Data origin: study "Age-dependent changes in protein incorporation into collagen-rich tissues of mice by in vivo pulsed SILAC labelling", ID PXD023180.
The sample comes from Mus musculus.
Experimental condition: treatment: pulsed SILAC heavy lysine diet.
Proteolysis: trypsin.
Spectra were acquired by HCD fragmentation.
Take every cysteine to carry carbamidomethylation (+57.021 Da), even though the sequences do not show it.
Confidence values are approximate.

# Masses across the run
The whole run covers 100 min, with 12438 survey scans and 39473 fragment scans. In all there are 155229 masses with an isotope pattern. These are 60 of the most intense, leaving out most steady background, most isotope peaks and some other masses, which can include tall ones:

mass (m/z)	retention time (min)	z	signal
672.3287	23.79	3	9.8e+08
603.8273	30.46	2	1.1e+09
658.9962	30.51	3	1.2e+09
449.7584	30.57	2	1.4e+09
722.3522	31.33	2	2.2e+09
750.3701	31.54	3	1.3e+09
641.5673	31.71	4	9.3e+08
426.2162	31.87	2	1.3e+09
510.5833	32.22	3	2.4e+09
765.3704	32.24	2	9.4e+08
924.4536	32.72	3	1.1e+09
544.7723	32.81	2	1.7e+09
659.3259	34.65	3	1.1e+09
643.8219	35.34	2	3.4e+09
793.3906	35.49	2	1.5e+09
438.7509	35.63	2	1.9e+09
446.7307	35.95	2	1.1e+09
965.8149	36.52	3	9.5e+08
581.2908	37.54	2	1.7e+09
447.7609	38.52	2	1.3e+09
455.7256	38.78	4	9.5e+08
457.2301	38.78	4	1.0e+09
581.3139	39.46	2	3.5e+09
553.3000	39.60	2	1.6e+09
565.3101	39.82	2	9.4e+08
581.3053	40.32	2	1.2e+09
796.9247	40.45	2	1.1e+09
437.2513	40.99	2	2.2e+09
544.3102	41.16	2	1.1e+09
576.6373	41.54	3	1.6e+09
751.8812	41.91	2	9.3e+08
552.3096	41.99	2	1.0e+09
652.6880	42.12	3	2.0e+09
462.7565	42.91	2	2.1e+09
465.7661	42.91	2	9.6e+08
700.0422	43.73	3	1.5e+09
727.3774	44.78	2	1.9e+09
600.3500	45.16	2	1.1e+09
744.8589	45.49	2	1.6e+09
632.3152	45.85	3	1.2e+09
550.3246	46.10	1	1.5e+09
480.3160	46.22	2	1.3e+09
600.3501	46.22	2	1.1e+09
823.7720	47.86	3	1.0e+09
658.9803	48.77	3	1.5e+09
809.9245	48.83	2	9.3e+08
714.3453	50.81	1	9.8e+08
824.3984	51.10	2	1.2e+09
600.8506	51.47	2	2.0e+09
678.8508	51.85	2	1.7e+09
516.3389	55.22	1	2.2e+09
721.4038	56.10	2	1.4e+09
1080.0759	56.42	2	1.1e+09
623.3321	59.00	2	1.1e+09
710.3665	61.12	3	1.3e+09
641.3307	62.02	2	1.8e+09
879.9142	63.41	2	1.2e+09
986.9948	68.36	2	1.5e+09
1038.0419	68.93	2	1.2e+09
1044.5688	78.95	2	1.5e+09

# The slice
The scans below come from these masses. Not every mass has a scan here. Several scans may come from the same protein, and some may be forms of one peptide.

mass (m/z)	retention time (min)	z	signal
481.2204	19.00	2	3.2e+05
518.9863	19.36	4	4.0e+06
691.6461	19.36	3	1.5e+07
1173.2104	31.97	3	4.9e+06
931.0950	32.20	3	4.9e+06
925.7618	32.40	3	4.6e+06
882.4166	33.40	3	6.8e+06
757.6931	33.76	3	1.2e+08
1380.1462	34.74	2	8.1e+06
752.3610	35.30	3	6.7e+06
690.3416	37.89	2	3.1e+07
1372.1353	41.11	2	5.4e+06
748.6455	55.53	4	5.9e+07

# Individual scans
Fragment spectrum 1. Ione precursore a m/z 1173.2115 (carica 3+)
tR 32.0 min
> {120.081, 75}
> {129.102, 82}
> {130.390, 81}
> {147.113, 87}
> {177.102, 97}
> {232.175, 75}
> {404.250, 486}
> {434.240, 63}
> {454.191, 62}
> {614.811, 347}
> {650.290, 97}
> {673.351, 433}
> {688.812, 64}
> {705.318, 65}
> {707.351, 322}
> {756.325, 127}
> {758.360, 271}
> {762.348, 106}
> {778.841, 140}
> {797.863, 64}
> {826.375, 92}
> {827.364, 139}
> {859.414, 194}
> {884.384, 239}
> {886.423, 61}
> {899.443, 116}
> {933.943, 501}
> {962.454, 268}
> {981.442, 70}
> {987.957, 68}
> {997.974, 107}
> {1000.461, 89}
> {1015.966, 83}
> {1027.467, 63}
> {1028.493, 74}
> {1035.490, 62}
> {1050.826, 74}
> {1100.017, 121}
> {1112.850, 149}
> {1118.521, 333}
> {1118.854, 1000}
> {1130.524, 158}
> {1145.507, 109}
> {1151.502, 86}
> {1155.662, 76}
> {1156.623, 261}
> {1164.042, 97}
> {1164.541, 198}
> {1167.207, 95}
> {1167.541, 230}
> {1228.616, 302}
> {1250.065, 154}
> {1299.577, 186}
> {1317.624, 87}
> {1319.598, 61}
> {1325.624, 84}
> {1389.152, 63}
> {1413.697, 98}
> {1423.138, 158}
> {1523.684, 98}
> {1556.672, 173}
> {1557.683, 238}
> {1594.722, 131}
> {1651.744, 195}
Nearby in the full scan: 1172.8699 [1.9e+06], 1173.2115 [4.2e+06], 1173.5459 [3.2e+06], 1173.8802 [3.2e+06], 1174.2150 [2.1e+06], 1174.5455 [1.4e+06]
Possible sequences:
* GAP(ox)GDRGEAGPP(ox)GPAGFAGPP(ox)GADGQP(ox)GAKGEPGDTGVK, doubtful
Fragment assignments:
* 933.943 = y20^2
* 404.250 = y4
* 673.351 = y7
* 614.811 = y13^2
* 707.351 = y15^2
* 1228.616 = y13
* 962.454 = y21^2
* 884.384 = b10
* 1557.683 = b35^2
* 1167.541 = parent-17^3
* 1651.744 = b19
* 859.414 = y9
* 1423.138 = b32^2
* 1130.524 = y37^3
* 827.364 = b9
* 1594.722 = b18
* 756.325 = b8
* 1100.017 = y24^2
* 1145.507 = b26^2
* 997.974 = y22^2
* 762.348 = b17^2
* 1523.684 = b17
* 1413.697 = y15
* 1167.207 = parent-18^3
* 826.375 = b19^2
* 1317.624 = y29^2
* 147.113 = y1
* 1151.502 = b13
* 129.102 = y1-18
* 120.081 = F immonium
* 981.442 = b11
* 797.863 = b18^2
* 688.812 = b16^2
* 454.191 = internal PP(ox)GAD
* 1319.598 = b15

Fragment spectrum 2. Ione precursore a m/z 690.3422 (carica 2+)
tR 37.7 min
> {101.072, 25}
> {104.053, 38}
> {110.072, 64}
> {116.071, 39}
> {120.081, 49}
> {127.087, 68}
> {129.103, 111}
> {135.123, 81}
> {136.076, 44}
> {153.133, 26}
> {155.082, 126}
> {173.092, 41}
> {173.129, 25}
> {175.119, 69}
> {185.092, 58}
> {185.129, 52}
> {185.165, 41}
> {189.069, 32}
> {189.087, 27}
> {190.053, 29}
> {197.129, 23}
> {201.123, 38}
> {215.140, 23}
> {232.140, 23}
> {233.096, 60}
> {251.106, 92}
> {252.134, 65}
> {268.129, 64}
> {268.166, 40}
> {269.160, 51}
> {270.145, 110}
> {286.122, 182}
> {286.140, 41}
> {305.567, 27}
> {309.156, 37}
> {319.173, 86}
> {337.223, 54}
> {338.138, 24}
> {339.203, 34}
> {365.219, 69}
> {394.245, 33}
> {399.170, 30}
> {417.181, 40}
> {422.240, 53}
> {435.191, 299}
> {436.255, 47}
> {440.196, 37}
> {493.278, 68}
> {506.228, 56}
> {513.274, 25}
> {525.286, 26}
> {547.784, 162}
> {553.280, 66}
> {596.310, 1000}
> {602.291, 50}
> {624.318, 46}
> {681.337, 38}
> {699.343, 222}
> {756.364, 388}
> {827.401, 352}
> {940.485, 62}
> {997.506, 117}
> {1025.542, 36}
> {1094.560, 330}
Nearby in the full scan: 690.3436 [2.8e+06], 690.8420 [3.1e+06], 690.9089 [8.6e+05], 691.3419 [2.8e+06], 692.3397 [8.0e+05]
Possible sequences:
* MGPPGLAGPPGESGR, confident
Fragment assignments:
* 596.310 = y13^2
* 756.364 = y8
* 827.401 = y9
* 1094.560 = y12
* 699.343 = y7
* 286.122 = b3
* 547.784 = y12^2
* 155.082 = internal GP
* 997.506 = y11
* 319.173 = y3
* 365.219 = internal PPGL
* 175.119 = y1
* 127.087 = internal GP-28
* 493.278 = internal PPGLAG
* 553.280 = b6
* 252.134 = internal GPP
* 940.485 = y10
* 185.129 = internal LA
* 602.291 = y6
* 436.255 = internal PPGLA
* 624.318 = b7
* 268.166 = internal PGL
* 104.053 = M immonium
* 681.337 = b8
* 440.196 = b5
* 309.156 = internal GPPG
* 339.203 = internal PGLA
* 189.069 = b2
* 525.286 = a6
* 232.140 = y2

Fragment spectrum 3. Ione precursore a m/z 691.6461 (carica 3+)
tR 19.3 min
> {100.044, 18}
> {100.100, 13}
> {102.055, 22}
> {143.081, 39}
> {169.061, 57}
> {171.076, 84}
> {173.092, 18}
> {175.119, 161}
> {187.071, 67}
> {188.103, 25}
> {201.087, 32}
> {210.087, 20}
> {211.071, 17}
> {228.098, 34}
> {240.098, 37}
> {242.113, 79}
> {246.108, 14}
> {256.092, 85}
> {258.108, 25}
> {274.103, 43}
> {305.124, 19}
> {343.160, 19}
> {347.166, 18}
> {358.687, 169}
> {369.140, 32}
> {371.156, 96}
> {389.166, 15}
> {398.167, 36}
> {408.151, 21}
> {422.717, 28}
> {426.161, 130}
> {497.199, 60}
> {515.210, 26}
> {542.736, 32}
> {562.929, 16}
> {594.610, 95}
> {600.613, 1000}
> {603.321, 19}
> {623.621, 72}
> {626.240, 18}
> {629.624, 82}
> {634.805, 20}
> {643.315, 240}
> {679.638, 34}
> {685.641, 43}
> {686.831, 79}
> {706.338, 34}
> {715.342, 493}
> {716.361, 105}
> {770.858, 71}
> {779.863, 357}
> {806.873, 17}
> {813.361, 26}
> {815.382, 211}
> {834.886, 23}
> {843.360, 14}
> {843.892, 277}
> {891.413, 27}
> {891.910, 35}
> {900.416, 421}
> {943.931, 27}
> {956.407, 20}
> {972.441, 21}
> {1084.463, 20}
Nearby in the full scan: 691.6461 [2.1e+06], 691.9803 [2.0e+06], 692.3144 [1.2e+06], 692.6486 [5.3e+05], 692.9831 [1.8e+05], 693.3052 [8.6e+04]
Possible sequences:
* EGSP(ox)GAEGSP(ox)GRDGAP(ox)GAKGDR, leaning
Fragment assignments:
* 600.613 = y19^3
* 715.342 = y15^2
* 900.416 = y19^2
* 779.863 = y16^2
* 843.892 = y18^2
* 643.315 = y13^2
* 815.382 = y17^2
* 358.687 = y7^2
* 175.119 = y1
* 426.161 = b5-18
* 371.156 = internal P(ox)GAE
* 256.092 = b3-18
* 171.076 = internal P(ox)G
* 629.624 = y20^3
* 242.113 = internal P(ox)GA
* 686.831 = y14^2
* 770.858 = y16-18^2
* 187.071 = b2
* 497.199 = b6-18
* 169.061 = b2-18
* 685.641 = parent-18^3
* 274.103 = b3
* 143.081 = internal P(ox)G-28
* 240.098 = internal GSP(ox)-18
* 891.910 = y19-17^2
* 706.338 = y15-18^2
* 201.087 = internal SP(ox)
* 369.140 = b4-18
* 422.717 = y9^2
* 891.413 = y19-18^2
* 943.931 = y20^2
* 515.210 = b6
* 258.108 = internal GSP(ox)
* 834.886 = y18-18^2
* 102.055 = a1
* 972.441 = y21^2
* 634.805 = y13-17^2
* 603.321 = y6
* 347.166 = y3
* 626.240 = b7-18
* 173.092 = internal SP(ox)-28
* 806.873 = y17-17^2
* 246.108 = a3

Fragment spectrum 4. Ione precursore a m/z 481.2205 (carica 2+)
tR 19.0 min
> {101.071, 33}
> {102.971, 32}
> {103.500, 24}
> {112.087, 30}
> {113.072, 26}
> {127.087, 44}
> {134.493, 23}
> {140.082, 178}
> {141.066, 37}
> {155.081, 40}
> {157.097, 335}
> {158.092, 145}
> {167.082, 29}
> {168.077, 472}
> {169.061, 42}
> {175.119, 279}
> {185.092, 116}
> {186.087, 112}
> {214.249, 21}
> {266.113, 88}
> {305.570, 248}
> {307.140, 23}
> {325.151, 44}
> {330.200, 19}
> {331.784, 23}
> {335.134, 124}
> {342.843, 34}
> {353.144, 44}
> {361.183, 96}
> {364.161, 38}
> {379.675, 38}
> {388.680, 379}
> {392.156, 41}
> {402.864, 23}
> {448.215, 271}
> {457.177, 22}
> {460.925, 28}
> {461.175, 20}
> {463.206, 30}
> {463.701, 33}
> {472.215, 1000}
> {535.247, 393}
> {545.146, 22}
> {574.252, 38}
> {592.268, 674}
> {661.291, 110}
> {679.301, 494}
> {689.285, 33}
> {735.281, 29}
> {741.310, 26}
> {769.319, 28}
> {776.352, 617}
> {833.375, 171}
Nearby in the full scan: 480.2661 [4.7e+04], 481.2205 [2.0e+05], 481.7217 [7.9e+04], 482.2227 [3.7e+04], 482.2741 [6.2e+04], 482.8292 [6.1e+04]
Possible sequences:
* QGPSGSSGER, confident
Fragment assignments:
* 472.215 = parent-18^2
* 592.268 = y6
* 776.352 = y8
* 679.301 = y7
* 168.077 = b2-18
* 535.247 = y5
* 388.680 = y8^2
* 157.097 = internal PS-28
* 175.119 = y1
* 448.215 = y4
* 833.375 = y9
* 158.092 = a2
* 185.092 = internal PS
* 186.087 = b2
* 661.291 = y7-18
* 361.183 = y3
* 266.113 = b3-17
* 353.144 = b4-17
* 127.087 = internal GP-28
* 169.061 = b2-17
* 155.081 = internal GP
* 379.675 = y8-18^2
* 574.252 = y6-18
* 101.071 = a1
* 112.087 = R-17 immonium
* 167.082 = internal PS-18

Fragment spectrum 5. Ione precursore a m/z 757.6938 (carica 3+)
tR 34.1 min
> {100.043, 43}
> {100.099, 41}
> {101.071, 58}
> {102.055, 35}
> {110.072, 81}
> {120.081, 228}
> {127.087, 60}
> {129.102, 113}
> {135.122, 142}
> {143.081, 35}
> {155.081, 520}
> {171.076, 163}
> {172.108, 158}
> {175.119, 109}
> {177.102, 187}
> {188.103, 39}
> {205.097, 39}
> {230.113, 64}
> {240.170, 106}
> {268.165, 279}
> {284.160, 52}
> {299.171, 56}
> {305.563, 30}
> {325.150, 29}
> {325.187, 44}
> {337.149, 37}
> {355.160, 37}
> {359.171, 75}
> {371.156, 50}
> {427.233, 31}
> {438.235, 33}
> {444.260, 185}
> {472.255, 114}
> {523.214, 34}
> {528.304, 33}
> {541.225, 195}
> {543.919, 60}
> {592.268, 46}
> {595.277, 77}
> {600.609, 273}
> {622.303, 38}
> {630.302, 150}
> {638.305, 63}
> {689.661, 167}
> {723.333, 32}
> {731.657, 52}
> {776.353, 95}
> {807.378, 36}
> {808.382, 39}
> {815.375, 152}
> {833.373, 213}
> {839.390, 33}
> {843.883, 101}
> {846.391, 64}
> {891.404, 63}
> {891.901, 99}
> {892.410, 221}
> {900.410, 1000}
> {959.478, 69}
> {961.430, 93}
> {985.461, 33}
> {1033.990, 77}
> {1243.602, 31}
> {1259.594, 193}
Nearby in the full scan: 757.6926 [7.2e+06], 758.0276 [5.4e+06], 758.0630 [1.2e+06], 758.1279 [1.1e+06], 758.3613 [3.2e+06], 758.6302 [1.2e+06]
Compared with scan 4, this peptide measures about 1309.63 Da heavier. The peaks in common include that scan's y1, y6, y8 and y9.
Possible sequences:
* GFPGLP(ox)GPSGEP(ox)GKQGPSGSSGER, leaning
Fragment assignments:
* 900.410 = y19^2
* 155.081 = internal PG
* 268.165 = internal PGL
* 120.081 = F immonium
* 833.373 = y9
* 541.225 = internal P(ox)GPSGE
* 1259.594 = y13
* 177.102 = a2
* 444.260 = a5
* 689.661 = y22^3
* 171.076 = internal P(ox)G
* 815.375 = y17^2
* 630.302 = y13^2
* 472.255 = b5
* 175.119 = y1
* 843.883 = y18^2
* 891.901 = y19-17^2
* 776.353 = y8
* 961.430 = y10
* 1033.990 = y22^2
* 359.171 = b4
* 891.404 = y19-18^2
* 127.087 = internal PG-28
* 101.071 = Q immonium
* 299.171 = internal P(ox)GK
* 284.160 = internal GLP(ox)
* 371.156 = internal PSGE
* 592.268 = y6
* 205.097 = b2
* 355.160 = internal P(ox)GPS
* 102.055 = E immonium
* 143.081 = internal P(ox)G-28
* 438.235 = internal PGLP(ox)G
* 985.461 = y21^2
* 723.333 = y15^2

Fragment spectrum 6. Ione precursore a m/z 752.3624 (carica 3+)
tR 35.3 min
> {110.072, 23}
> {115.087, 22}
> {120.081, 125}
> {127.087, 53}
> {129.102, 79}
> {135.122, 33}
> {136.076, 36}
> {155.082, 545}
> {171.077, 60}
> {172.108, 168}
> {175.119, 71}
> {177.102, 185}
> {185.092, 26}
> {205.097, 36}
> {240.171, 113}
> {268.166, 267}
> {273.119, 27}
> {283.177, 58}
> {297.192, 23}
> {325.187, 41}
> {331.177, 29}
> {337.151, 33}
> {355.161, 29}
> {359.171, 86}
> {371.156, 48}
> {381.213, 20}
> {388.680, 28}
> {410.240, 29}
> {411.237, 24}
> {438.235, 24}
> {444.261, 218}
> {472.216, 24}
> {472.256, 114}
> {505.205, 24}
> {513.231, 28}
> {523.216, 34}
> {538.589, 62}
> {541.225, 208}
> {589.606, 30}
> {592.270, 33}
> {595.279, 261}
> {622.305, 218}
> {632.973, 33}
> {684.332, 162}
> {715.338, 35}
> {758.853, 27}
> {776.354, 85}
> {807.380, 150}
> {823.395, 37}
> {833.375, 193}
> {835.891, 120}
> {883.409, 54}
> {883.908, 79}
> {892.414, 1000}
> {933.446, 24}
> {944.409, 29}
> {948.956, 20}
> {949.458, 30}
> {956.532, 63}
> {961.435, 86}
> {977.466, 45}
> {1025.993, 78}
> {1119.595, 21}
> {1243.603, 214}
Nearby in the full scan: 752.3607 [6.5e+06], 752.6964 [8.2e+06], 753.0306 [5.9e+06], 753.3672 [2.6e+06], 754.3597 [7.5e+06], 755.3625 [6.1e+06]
Against scan 4, this peptide measures about 1293.64 Da heavier. The peaks in common include that scan's y1, y6, y8, y8^2 and y9.
Possible sequences:
* GFPGLP(ox)GPSGEPGKQGPSGSSGER, fairly confident
Fragment assignments:
* 892.414 = y19^2
* 155.082 = internal PG
* 268.166 = internal PGL
* 622.305 = y13^2
* 444.261 = a5
* 1243.603 = y13
* 541.225 = internal P(ox)GPSGE
* 833.375 = y9
* 177.102 = a2
* 684.332 = y22^3
* 807.380 = y17^2
* 120.081 = F immonium
* 835.891 = y18^2
* 472.256 = b5
* 961.435 = y10
* 359.171 = b4
* 776.354 = y8
* 883.908 = y19-17^2
* 1025.993 = y22^2
* 175.119 = y1
* 171.077 = internal P(ox)G
* 283.177 = internal PGK
* 883.409 = y19-18^2
* 127.087 = internal PG-28
* 371.156 = internal PSGE
* 977.466 = y21^2
* 823.395 = b18-18^2
* 205.097 = b2
* 715.338 = y15^2
* 592.270 = y6
* 949.458 = y20^2 iso1
* 331.177 = a4
* 355.161 = internal P(ox)GPS
* 944.409 = y10-17
* 388.680 = y8^2
* 758.853 = y16^2
* 185.092 = internal PS
* 411.237 = internal PGKQ
* 438.235 = internal PGLP(ox)G
* 472.216 = y10-18^2
* 948.956 = y20^2
* 381.213 = internal PGLP(ox)

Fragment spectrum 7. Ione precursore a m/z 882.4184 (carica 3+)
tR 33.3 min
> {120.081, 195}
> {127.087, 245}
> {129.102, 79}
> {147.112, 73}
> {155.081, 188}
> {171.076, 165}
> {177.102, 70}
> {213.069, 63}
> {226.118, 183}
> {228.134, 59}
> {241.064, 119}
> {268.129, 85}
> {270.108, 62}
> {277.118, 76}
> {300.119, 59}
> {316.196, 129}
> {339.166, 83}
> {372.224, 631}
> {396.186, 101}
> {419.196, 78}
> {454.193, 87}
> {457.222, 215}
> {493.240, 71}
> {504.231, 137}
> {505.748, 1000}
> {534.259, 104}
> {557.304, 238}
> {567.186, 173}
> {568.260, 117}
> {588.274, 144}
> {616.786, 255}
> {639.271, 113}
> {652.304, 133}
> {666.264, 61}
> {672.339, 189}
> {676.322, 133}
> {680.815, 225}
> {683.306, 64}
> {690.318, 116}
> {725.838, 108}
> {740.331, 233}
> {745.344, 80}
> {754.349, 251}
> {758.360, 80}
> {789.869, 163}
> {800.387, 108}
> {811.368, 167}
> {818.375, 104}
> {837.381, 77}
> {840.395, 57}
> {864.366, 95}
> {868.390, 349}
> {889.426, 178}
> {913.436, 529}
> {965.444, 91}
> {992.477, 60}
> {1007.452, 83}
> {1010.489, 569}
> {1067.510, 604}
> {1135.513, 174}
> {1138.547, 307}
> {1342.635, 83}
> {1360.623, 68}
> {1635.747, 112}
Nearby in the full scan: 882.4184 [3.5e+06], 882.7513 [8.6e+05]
Possible sequences:
* GAPGDRGEAGPP(ox)GPAGFAGPP(ox)GADGQPGAK, leaning
Fragment assignments:
* 505.748 = y11^2
* 372.224 = y4
* 1067.510 = y12
* 1010.489 = y11
* 913.436 = y10
* 868.390 = b10
* 1138.547 = y13
* 616.786 = b14^2
* 754.349 = b17^2
* 127.087 = internal PG-28
* 557.304 = y6
* 740.331 = b8
* 680.815 = b16^2
* 457.222 = y10^2
* 120.081 = F immonium
* 155.081 = internal PG
* 226.118 = b3
* 889.426 = y20^2
* 1135.513 = b13
* 811.368 = b9
* 171.076 = internal P(ox)G
* 789.869 = b18^2
* 652.304 = b15^2
* 568.260 = b13^2
* 1635.747 = b19
* 800.387 = y9
* 818.375 = b19^2
* 534.259 = y12^2
* 396.186 = internal P(ox)GPAG
* 965.444 = b11
* 454.193 = internal PP(ox)GAD
* 268.129 = internal GPP(ox)
* 1342.635 = y15
* 339.166 = internal AGPP(ox)
* 745.344 = b17-18^2
* 129.102 = y1-18
* 147.112 = y1
* 493.240 = internal PP(ox)GPAG
* 1360.623 = b16
* 270.108 = internal PGD
* 992.477 = y11-18
* 840.395 = a10

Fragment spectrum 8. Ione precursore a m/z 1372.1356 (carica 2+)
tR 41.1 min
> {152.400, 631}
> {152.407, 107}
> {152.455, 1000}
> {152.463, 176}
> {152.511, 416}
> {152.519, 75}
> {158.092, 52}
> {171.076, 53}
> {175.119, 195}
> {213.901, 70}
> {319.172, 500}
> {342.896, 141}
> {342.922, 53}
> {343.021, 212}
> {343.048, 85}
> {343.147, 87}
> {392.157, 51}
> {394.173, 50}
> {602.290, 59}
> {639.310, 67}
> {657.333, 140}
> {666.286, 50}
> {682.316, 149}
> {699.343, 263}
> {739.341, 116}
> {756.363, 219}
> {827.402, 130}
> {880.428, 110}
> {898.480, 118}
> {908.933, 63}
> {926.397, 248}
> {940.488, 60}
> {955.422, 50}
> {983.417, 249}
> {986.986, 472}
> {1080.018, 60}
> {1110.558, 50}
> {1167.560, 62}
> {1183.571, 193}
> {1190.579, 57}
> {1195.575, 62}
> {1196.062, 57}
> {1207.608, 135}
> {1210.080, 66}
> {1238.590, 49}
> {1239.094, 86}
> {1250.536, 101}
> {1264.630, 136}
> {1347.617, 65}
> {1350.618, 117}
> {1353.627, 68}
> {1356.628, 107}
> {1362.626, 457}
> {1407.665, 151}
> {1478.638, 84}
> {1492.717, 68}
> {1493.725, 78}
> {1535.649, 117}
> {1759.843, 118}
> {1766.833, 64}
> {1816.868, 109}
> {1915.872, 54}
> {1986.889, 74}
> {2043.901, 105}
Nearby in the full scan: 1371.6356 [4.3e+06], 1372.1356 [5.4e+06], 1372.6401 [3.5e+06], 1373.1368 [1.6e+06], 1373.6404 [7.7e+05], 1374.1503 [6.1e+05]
Relative to scan 2, the neutral mass is about 1363.59 Da heavier. Shared peaks include scan 2's y1, y3, y6, y7, y8, y9 and y10.
Possible sequences:
* QGPSGSSGERGPPGPMGPP(ox)GLAGPPGESGR, fairly confident
Fragment assignments:
* 319.172 = y3
* 699.343 = y7
* 983.417 = b11-17
* 926.397 = b10-17
* 756.363 = y8
* 175.119 = y1
* 682.316 = y7-17
* 1264.630 = y14
* 1207.608 = y13
* 827.402 = y9
* 739.341 = y8-17
* 343.147 = internal GPMG
* 1493.725 = y16 iso1
* 1492.717 = y16
* 940.488 = y10
* 602.290 = y6
* 1190.579 = y13-17
* 158.092 = a2
* 1110.558 = y12

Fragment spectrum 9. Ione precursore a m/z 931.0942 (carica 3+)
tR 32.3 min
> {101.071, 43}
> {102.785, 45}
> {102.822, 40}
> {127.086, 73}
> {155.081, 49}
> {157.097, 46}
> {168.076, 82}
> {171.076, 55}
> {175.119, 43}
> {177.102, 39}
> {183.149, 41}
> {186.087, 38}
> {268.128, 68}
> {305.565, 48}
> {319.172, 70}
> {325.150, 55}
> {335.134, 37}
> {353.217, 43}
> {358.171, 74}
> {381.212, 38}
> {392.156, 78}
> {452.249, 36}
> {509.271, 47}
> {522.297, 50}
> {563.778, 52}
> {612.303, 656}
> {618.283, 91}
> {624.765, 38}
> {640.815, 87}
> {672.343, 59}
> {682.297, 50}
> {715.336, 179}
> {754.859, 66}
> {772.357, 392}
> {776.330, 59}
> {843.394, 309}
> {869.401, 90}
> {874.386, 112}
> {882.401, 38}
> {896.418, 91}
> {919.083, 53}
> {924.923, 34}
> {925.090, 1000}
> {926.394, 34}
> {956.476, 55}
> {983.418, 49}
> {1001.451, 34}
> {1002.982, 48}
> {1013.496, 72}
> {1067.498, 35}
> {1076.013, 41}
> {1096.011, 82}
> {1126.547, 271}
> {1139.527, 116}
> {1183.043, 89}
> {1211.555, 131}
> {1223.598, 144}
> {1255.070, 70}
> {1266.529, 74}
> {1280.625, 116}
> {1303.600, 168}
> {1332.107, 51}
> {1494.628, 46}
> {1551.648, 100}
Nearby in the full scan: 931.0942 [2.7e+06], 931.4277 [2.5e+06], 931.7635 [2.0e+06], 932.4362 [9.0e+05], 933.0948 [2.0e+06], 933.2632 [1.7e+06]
Compared with scan 4, the neutral mass is about 1829.83 Da heavier. The peaks in common include that scan's b2 and y1. Moved by the same mass, divided by the ion's charge: scan 4's y8^2 to 1303.600 (y28^2 here).
Possible sequences:
* QGPSGSSGERGP(ox)P(ox)GPMGPP(ox)GLAGPP(ox)GESGR, leaning
Fragment assignments:
* 925.090 = parent-18^3
* 612.303 = y13^2
* 772.357 = y8
* 843.394 = y9
* 1126.547 = y12
* 715.336 = y7
* 1303.600 = y28^2
* 1223.598 = y13
* 1211.555 = y26^2
* 1280.625 = y14
* 1139.527 = y24^2
* 1551.648 = b17-17
* 618.283 = y6
* 896.418 = y19^2
* 869.401 = y28^3
* 1183.043 = y25^2
* 640.815 = y14^2
* 1096.011 = y23^2
* 168.076 = b2-18
* 358.171 = y7^2
* 1266.529 = b14-17
* 127.086 = internal GP-28
* 1013.496 = y11
* 319.172 = y3
* 1255.070 = y27^2
* 268.128 = internal P(ox)GP
* 754.859 = y16^2
* 776.330 = b17-17^2
* 325.150 = internal GPP(ox)G
* 171.076 = internal GP(ox)
* 956.476 = y10
* 563.778 = y12^2
* 1332.107 = y29^2
* 682.297 = b15-17^2
* 155.081 = internal GP
* 983.418 = b11-17
* 1002.982 = y21^2
* 509.271 = internal PP(ox)GLAG
* 1494.628 = b16-17
* 101.071 = a1
* 175.119 = y1
* 186.087 = b2
* 381.212 = internal PP(ox)GL
* 452.249 = internal PP(ox)GLA
* 1067.498 = y22^2
* 926.394 = b10-17
* 924.923 = y20^2
* 1001.451 = b22-18^2

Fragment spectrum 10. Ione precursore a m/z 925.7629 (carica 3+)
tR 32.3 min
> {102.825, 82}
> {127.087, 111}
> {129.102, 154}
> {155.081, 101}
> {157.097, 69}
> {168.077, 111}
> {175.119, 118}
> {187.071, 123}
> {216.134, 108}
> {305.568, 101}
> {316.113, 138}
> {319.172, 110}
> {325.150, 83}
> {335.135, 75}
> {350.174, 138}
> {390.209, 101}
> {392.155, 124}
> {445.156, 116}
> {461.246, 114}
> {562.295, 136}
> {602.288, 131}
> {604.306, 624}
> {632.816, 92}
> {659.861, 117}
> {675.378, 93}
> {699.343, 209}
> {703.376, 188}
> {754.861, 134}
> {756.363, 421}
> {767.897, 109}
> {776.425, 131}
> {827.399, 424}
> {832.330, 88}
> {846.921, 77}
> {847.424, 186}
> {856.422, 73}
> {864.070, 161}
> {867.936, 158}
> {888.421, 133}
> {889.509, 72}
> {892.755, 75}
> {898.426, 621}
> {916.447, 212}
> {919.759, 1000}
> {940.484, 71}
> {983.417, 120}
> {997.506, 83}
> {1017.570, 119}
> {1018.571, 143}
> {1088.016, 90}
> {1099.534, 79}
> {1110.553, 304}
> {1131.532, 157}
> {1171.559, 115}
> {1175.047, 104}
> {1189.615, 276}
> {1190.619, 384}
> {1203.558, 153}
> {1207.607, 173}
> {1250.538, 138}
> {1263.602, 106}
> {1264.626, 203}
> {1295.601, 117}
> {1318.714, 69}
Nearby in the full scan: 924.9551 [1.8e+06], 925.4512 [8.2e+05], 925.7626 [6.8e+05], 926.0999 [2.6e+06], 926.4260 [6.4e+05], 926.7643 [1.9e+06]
Possible sequences:
* QGPSGSSGERGPP(ox)GP(ox)MGPP(ox)GLAGPPGESGR, tentative
* QGPSGSSGERGPP(ox)GPM(ox)GPP(ox)GLAGPPGESGR, doubtful
Positional isomers that this scan does not fully resolve.
Fragment assignments, taking the likeliest candidate:
* 919.759 = parent-18^3
* 604.306 = y13^2
* 827.399 = y9
* 756.363 = y8
* 1110.553 = y12
* 699.343 = y7
* 1264.626 = y14
* 1207.607 = y13
* 864.070 = y28^3
* 1131.532 = y24^2
* 1203.558 = y26^2
* 1250.538 = b14-17
* 350.174 = y7^2
* 754.861 = y16^2
* 888.421 = y19^2
* 602.288 = y6
* 187.071 = internal GE
* 983.417 = b11-17
* 175.119 = y1
* 1295.601 = y28^2
* 127.087 = internal GP-28
* 168.077 = b2-18
* 319.172 = y3
* 1175.047 = y25^2
* 155.081 = internal GP
* 632.816 = y14^2
* 1088.016 = y23^2
* 997.506 = y11
* 325.150 = internal GPP(ox)G
* 940.484 = y10

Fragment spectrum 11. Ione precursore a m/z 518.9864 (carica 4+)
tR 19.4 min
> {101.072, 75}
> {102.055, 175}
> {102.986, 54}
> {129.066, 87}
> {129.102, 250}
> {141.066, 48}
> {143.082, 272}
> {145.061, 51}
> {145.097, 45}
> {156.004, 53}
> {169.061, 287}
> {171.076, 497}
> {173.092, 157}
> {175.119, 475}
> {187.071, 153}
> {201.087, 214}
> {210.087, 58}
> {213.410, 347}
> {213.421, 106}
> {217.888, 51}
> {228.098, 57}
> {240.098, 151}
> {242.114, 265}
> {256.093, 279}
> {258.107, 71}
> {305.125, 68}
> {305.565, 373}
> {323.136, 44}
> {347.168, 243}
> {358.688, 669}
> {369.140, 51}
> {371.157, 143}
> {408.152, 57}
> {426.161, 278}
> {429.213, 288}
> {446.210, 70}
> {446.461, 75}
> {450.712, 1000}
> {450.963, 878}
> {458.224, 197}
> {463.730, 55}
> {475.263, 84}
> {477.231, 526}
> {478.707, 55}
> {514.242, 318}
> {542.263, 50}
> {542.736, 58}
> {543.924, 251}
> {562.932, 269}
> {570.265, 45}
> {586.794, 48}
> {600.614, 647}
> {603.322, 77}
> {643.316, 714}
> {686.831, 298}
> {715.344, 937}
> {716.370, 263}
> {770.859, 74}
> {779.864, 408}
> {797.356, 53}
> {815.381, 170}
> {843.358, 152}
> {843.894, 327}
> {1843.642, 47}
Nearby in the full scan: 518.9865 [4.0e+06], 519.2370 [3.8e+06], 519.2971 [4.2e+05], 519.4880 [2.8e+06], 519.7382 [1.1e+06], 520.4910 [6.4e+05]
Possible sequences:
* EGSP(ox)GAEGSP(ox)GRDGAP(ox)GAKGDR, fairly confident
Fragment assignments:
* 450.712 = y19^4
* 715.344 = y15^2
* 450.963 = y19^4 iso1
* 643.316 = y13^2
* 358.688 = y7^2
* 600.614 = y19^3
* 477.231 = y15^3
* 171.076 = internal P(ox)G
* 175.119 = y1
* 779.864 = y16^2
* 843.894 = y18^2
* 686.831 = y14^2
* 429.213 = y13^3
* 169.061 = b2-18
* 256.093 = b3-18
* 426.161 = b5-18
* 143.082 = internal P(ox)G-28
* 562.932 = y18^3
* 242.114 = internal P(ox)GA
* 716.370 = y7
* 543.924 = y17^3
* 347.168 = y3
* 201.087 = internal SP(ox)
* 458.224 = y14^3
* 102.055 = a1
* 815.381 = y17^2
* 173.092 = internal SP(ox)-28
* 187.071 = b2
* 240.098 = internal GSP(ox)-18
* 371.157 = internal P(ox)GAE
* 129.066 = internal GA
* 475.263 = y4
* 603.322 = y6
* 101.072 = internal GA-28
* 770.859 = y16-18^2
* 258.107 = internal GSP(ox)
* 145.061 = internal GS
* 369.140 = b4-18
* 586.794 = y12^2
* 570.265 = internal P(ox)GRDGA

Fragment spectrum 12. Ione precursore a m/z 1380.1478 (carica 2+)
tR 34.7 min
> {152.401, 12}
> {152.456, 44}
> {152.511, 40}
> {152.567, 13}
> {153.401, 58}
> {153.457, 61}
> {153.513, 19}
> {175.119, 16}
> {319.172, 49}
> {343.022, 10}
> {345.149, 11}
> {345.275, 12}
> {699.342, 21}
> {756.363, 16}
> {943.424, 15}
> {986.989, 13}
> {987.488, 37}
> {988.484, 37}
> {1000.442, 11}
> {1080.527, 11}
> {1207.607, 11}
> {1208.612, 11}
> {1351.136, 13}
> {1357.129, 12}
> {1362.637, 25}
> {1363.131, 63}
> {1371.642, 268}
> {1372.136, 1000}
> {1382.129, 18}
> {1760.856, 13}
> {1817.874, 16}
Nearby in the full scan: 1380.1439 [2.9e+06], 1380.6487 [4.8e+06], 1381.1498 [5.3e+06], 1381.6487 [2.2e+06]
Possible sequences:
* QGPSGSSGERGPP(ox)GPMGPP(ox)GLAGPPGESGR, doubtful
Fragment assignments:
* 1371.642 = parent-17^2
* 319.172 = y3
* 699.342 = y7
* 756.363 = y8
* 175.119 = y1
* 943.424 = b10
* 986.989 = y21^2
* 1208.612 = y13 iso1
* 1000.442 = b11
* 1207.607 = y13

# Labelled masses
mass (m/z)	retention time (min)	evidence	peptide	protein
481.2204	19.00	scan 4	QGPSGSSGER	Col1a1
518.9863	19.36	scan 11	EGSP(ox)GAEGSP(ox)GRDGAP(ox)GAKGDR	Col1a1
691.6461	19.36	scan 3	EGSP(ox)GAEGSP(ox)GRDGAP(ox)GAKGDR (uncertain)	Col1a1, if the peptide is right
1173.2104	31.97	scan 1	GAP(ox)GDRGEAGPP(ox)GPAGFAGPP(ox)GADGQP(ox)GAKGEPGDTGVK (only a guess)	Col1a1, if the peptide is right
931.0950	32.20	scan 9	QGPSGSSGERGP(ox)P(ox)GPMGPP(ox)GLAGPP(ox)GESGR (uncertain)	Col1a1, if the peptide is right
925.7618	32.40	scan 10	QGPSGSSGERGPP(ox)GP(ox)MGPP(ox)GLAGPPGESGR (only a guess)	Col1a1, if the peptide is right
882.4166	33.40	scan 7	GAPGDRGEAGPP(ox)GPAGFAGPP(ox)GADGQPGAK (uncertain)	Col1a1, if the peptide is right
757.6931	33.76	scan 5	GFPGLP(ox)GPSGEP(ox)GKQGPSGSSGER (uncertain)	Col1a1, if the peptide is right
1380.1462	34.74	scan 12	QGPSGSSGERGPP(ox)GPMGPP(ox)GLAGPPGESGR (only a guess)	Col1a1, if the peptide is right
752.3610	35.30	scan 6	GFPGLP(ox)GPSGEPGKQGPSGSSGER	Col1a1
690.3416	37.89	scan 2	MGPPGLAGPPGESGR	Col1a1
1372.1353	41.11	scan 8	QGPSGSSGERGPPGPMGPP(ox)GLAGPPGESGR	Col1a1
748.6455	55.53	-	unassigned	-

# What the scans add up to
- Scans 2, 4, 6, 8 and 11: 5 peptides of Collagen alpha-1(I) chain (Col1a1, P11087). These scans cover residues 960-1025 of its 1453 residues. Scans 1, 3, 5, 7, 9, 10 and 12 may belong here too.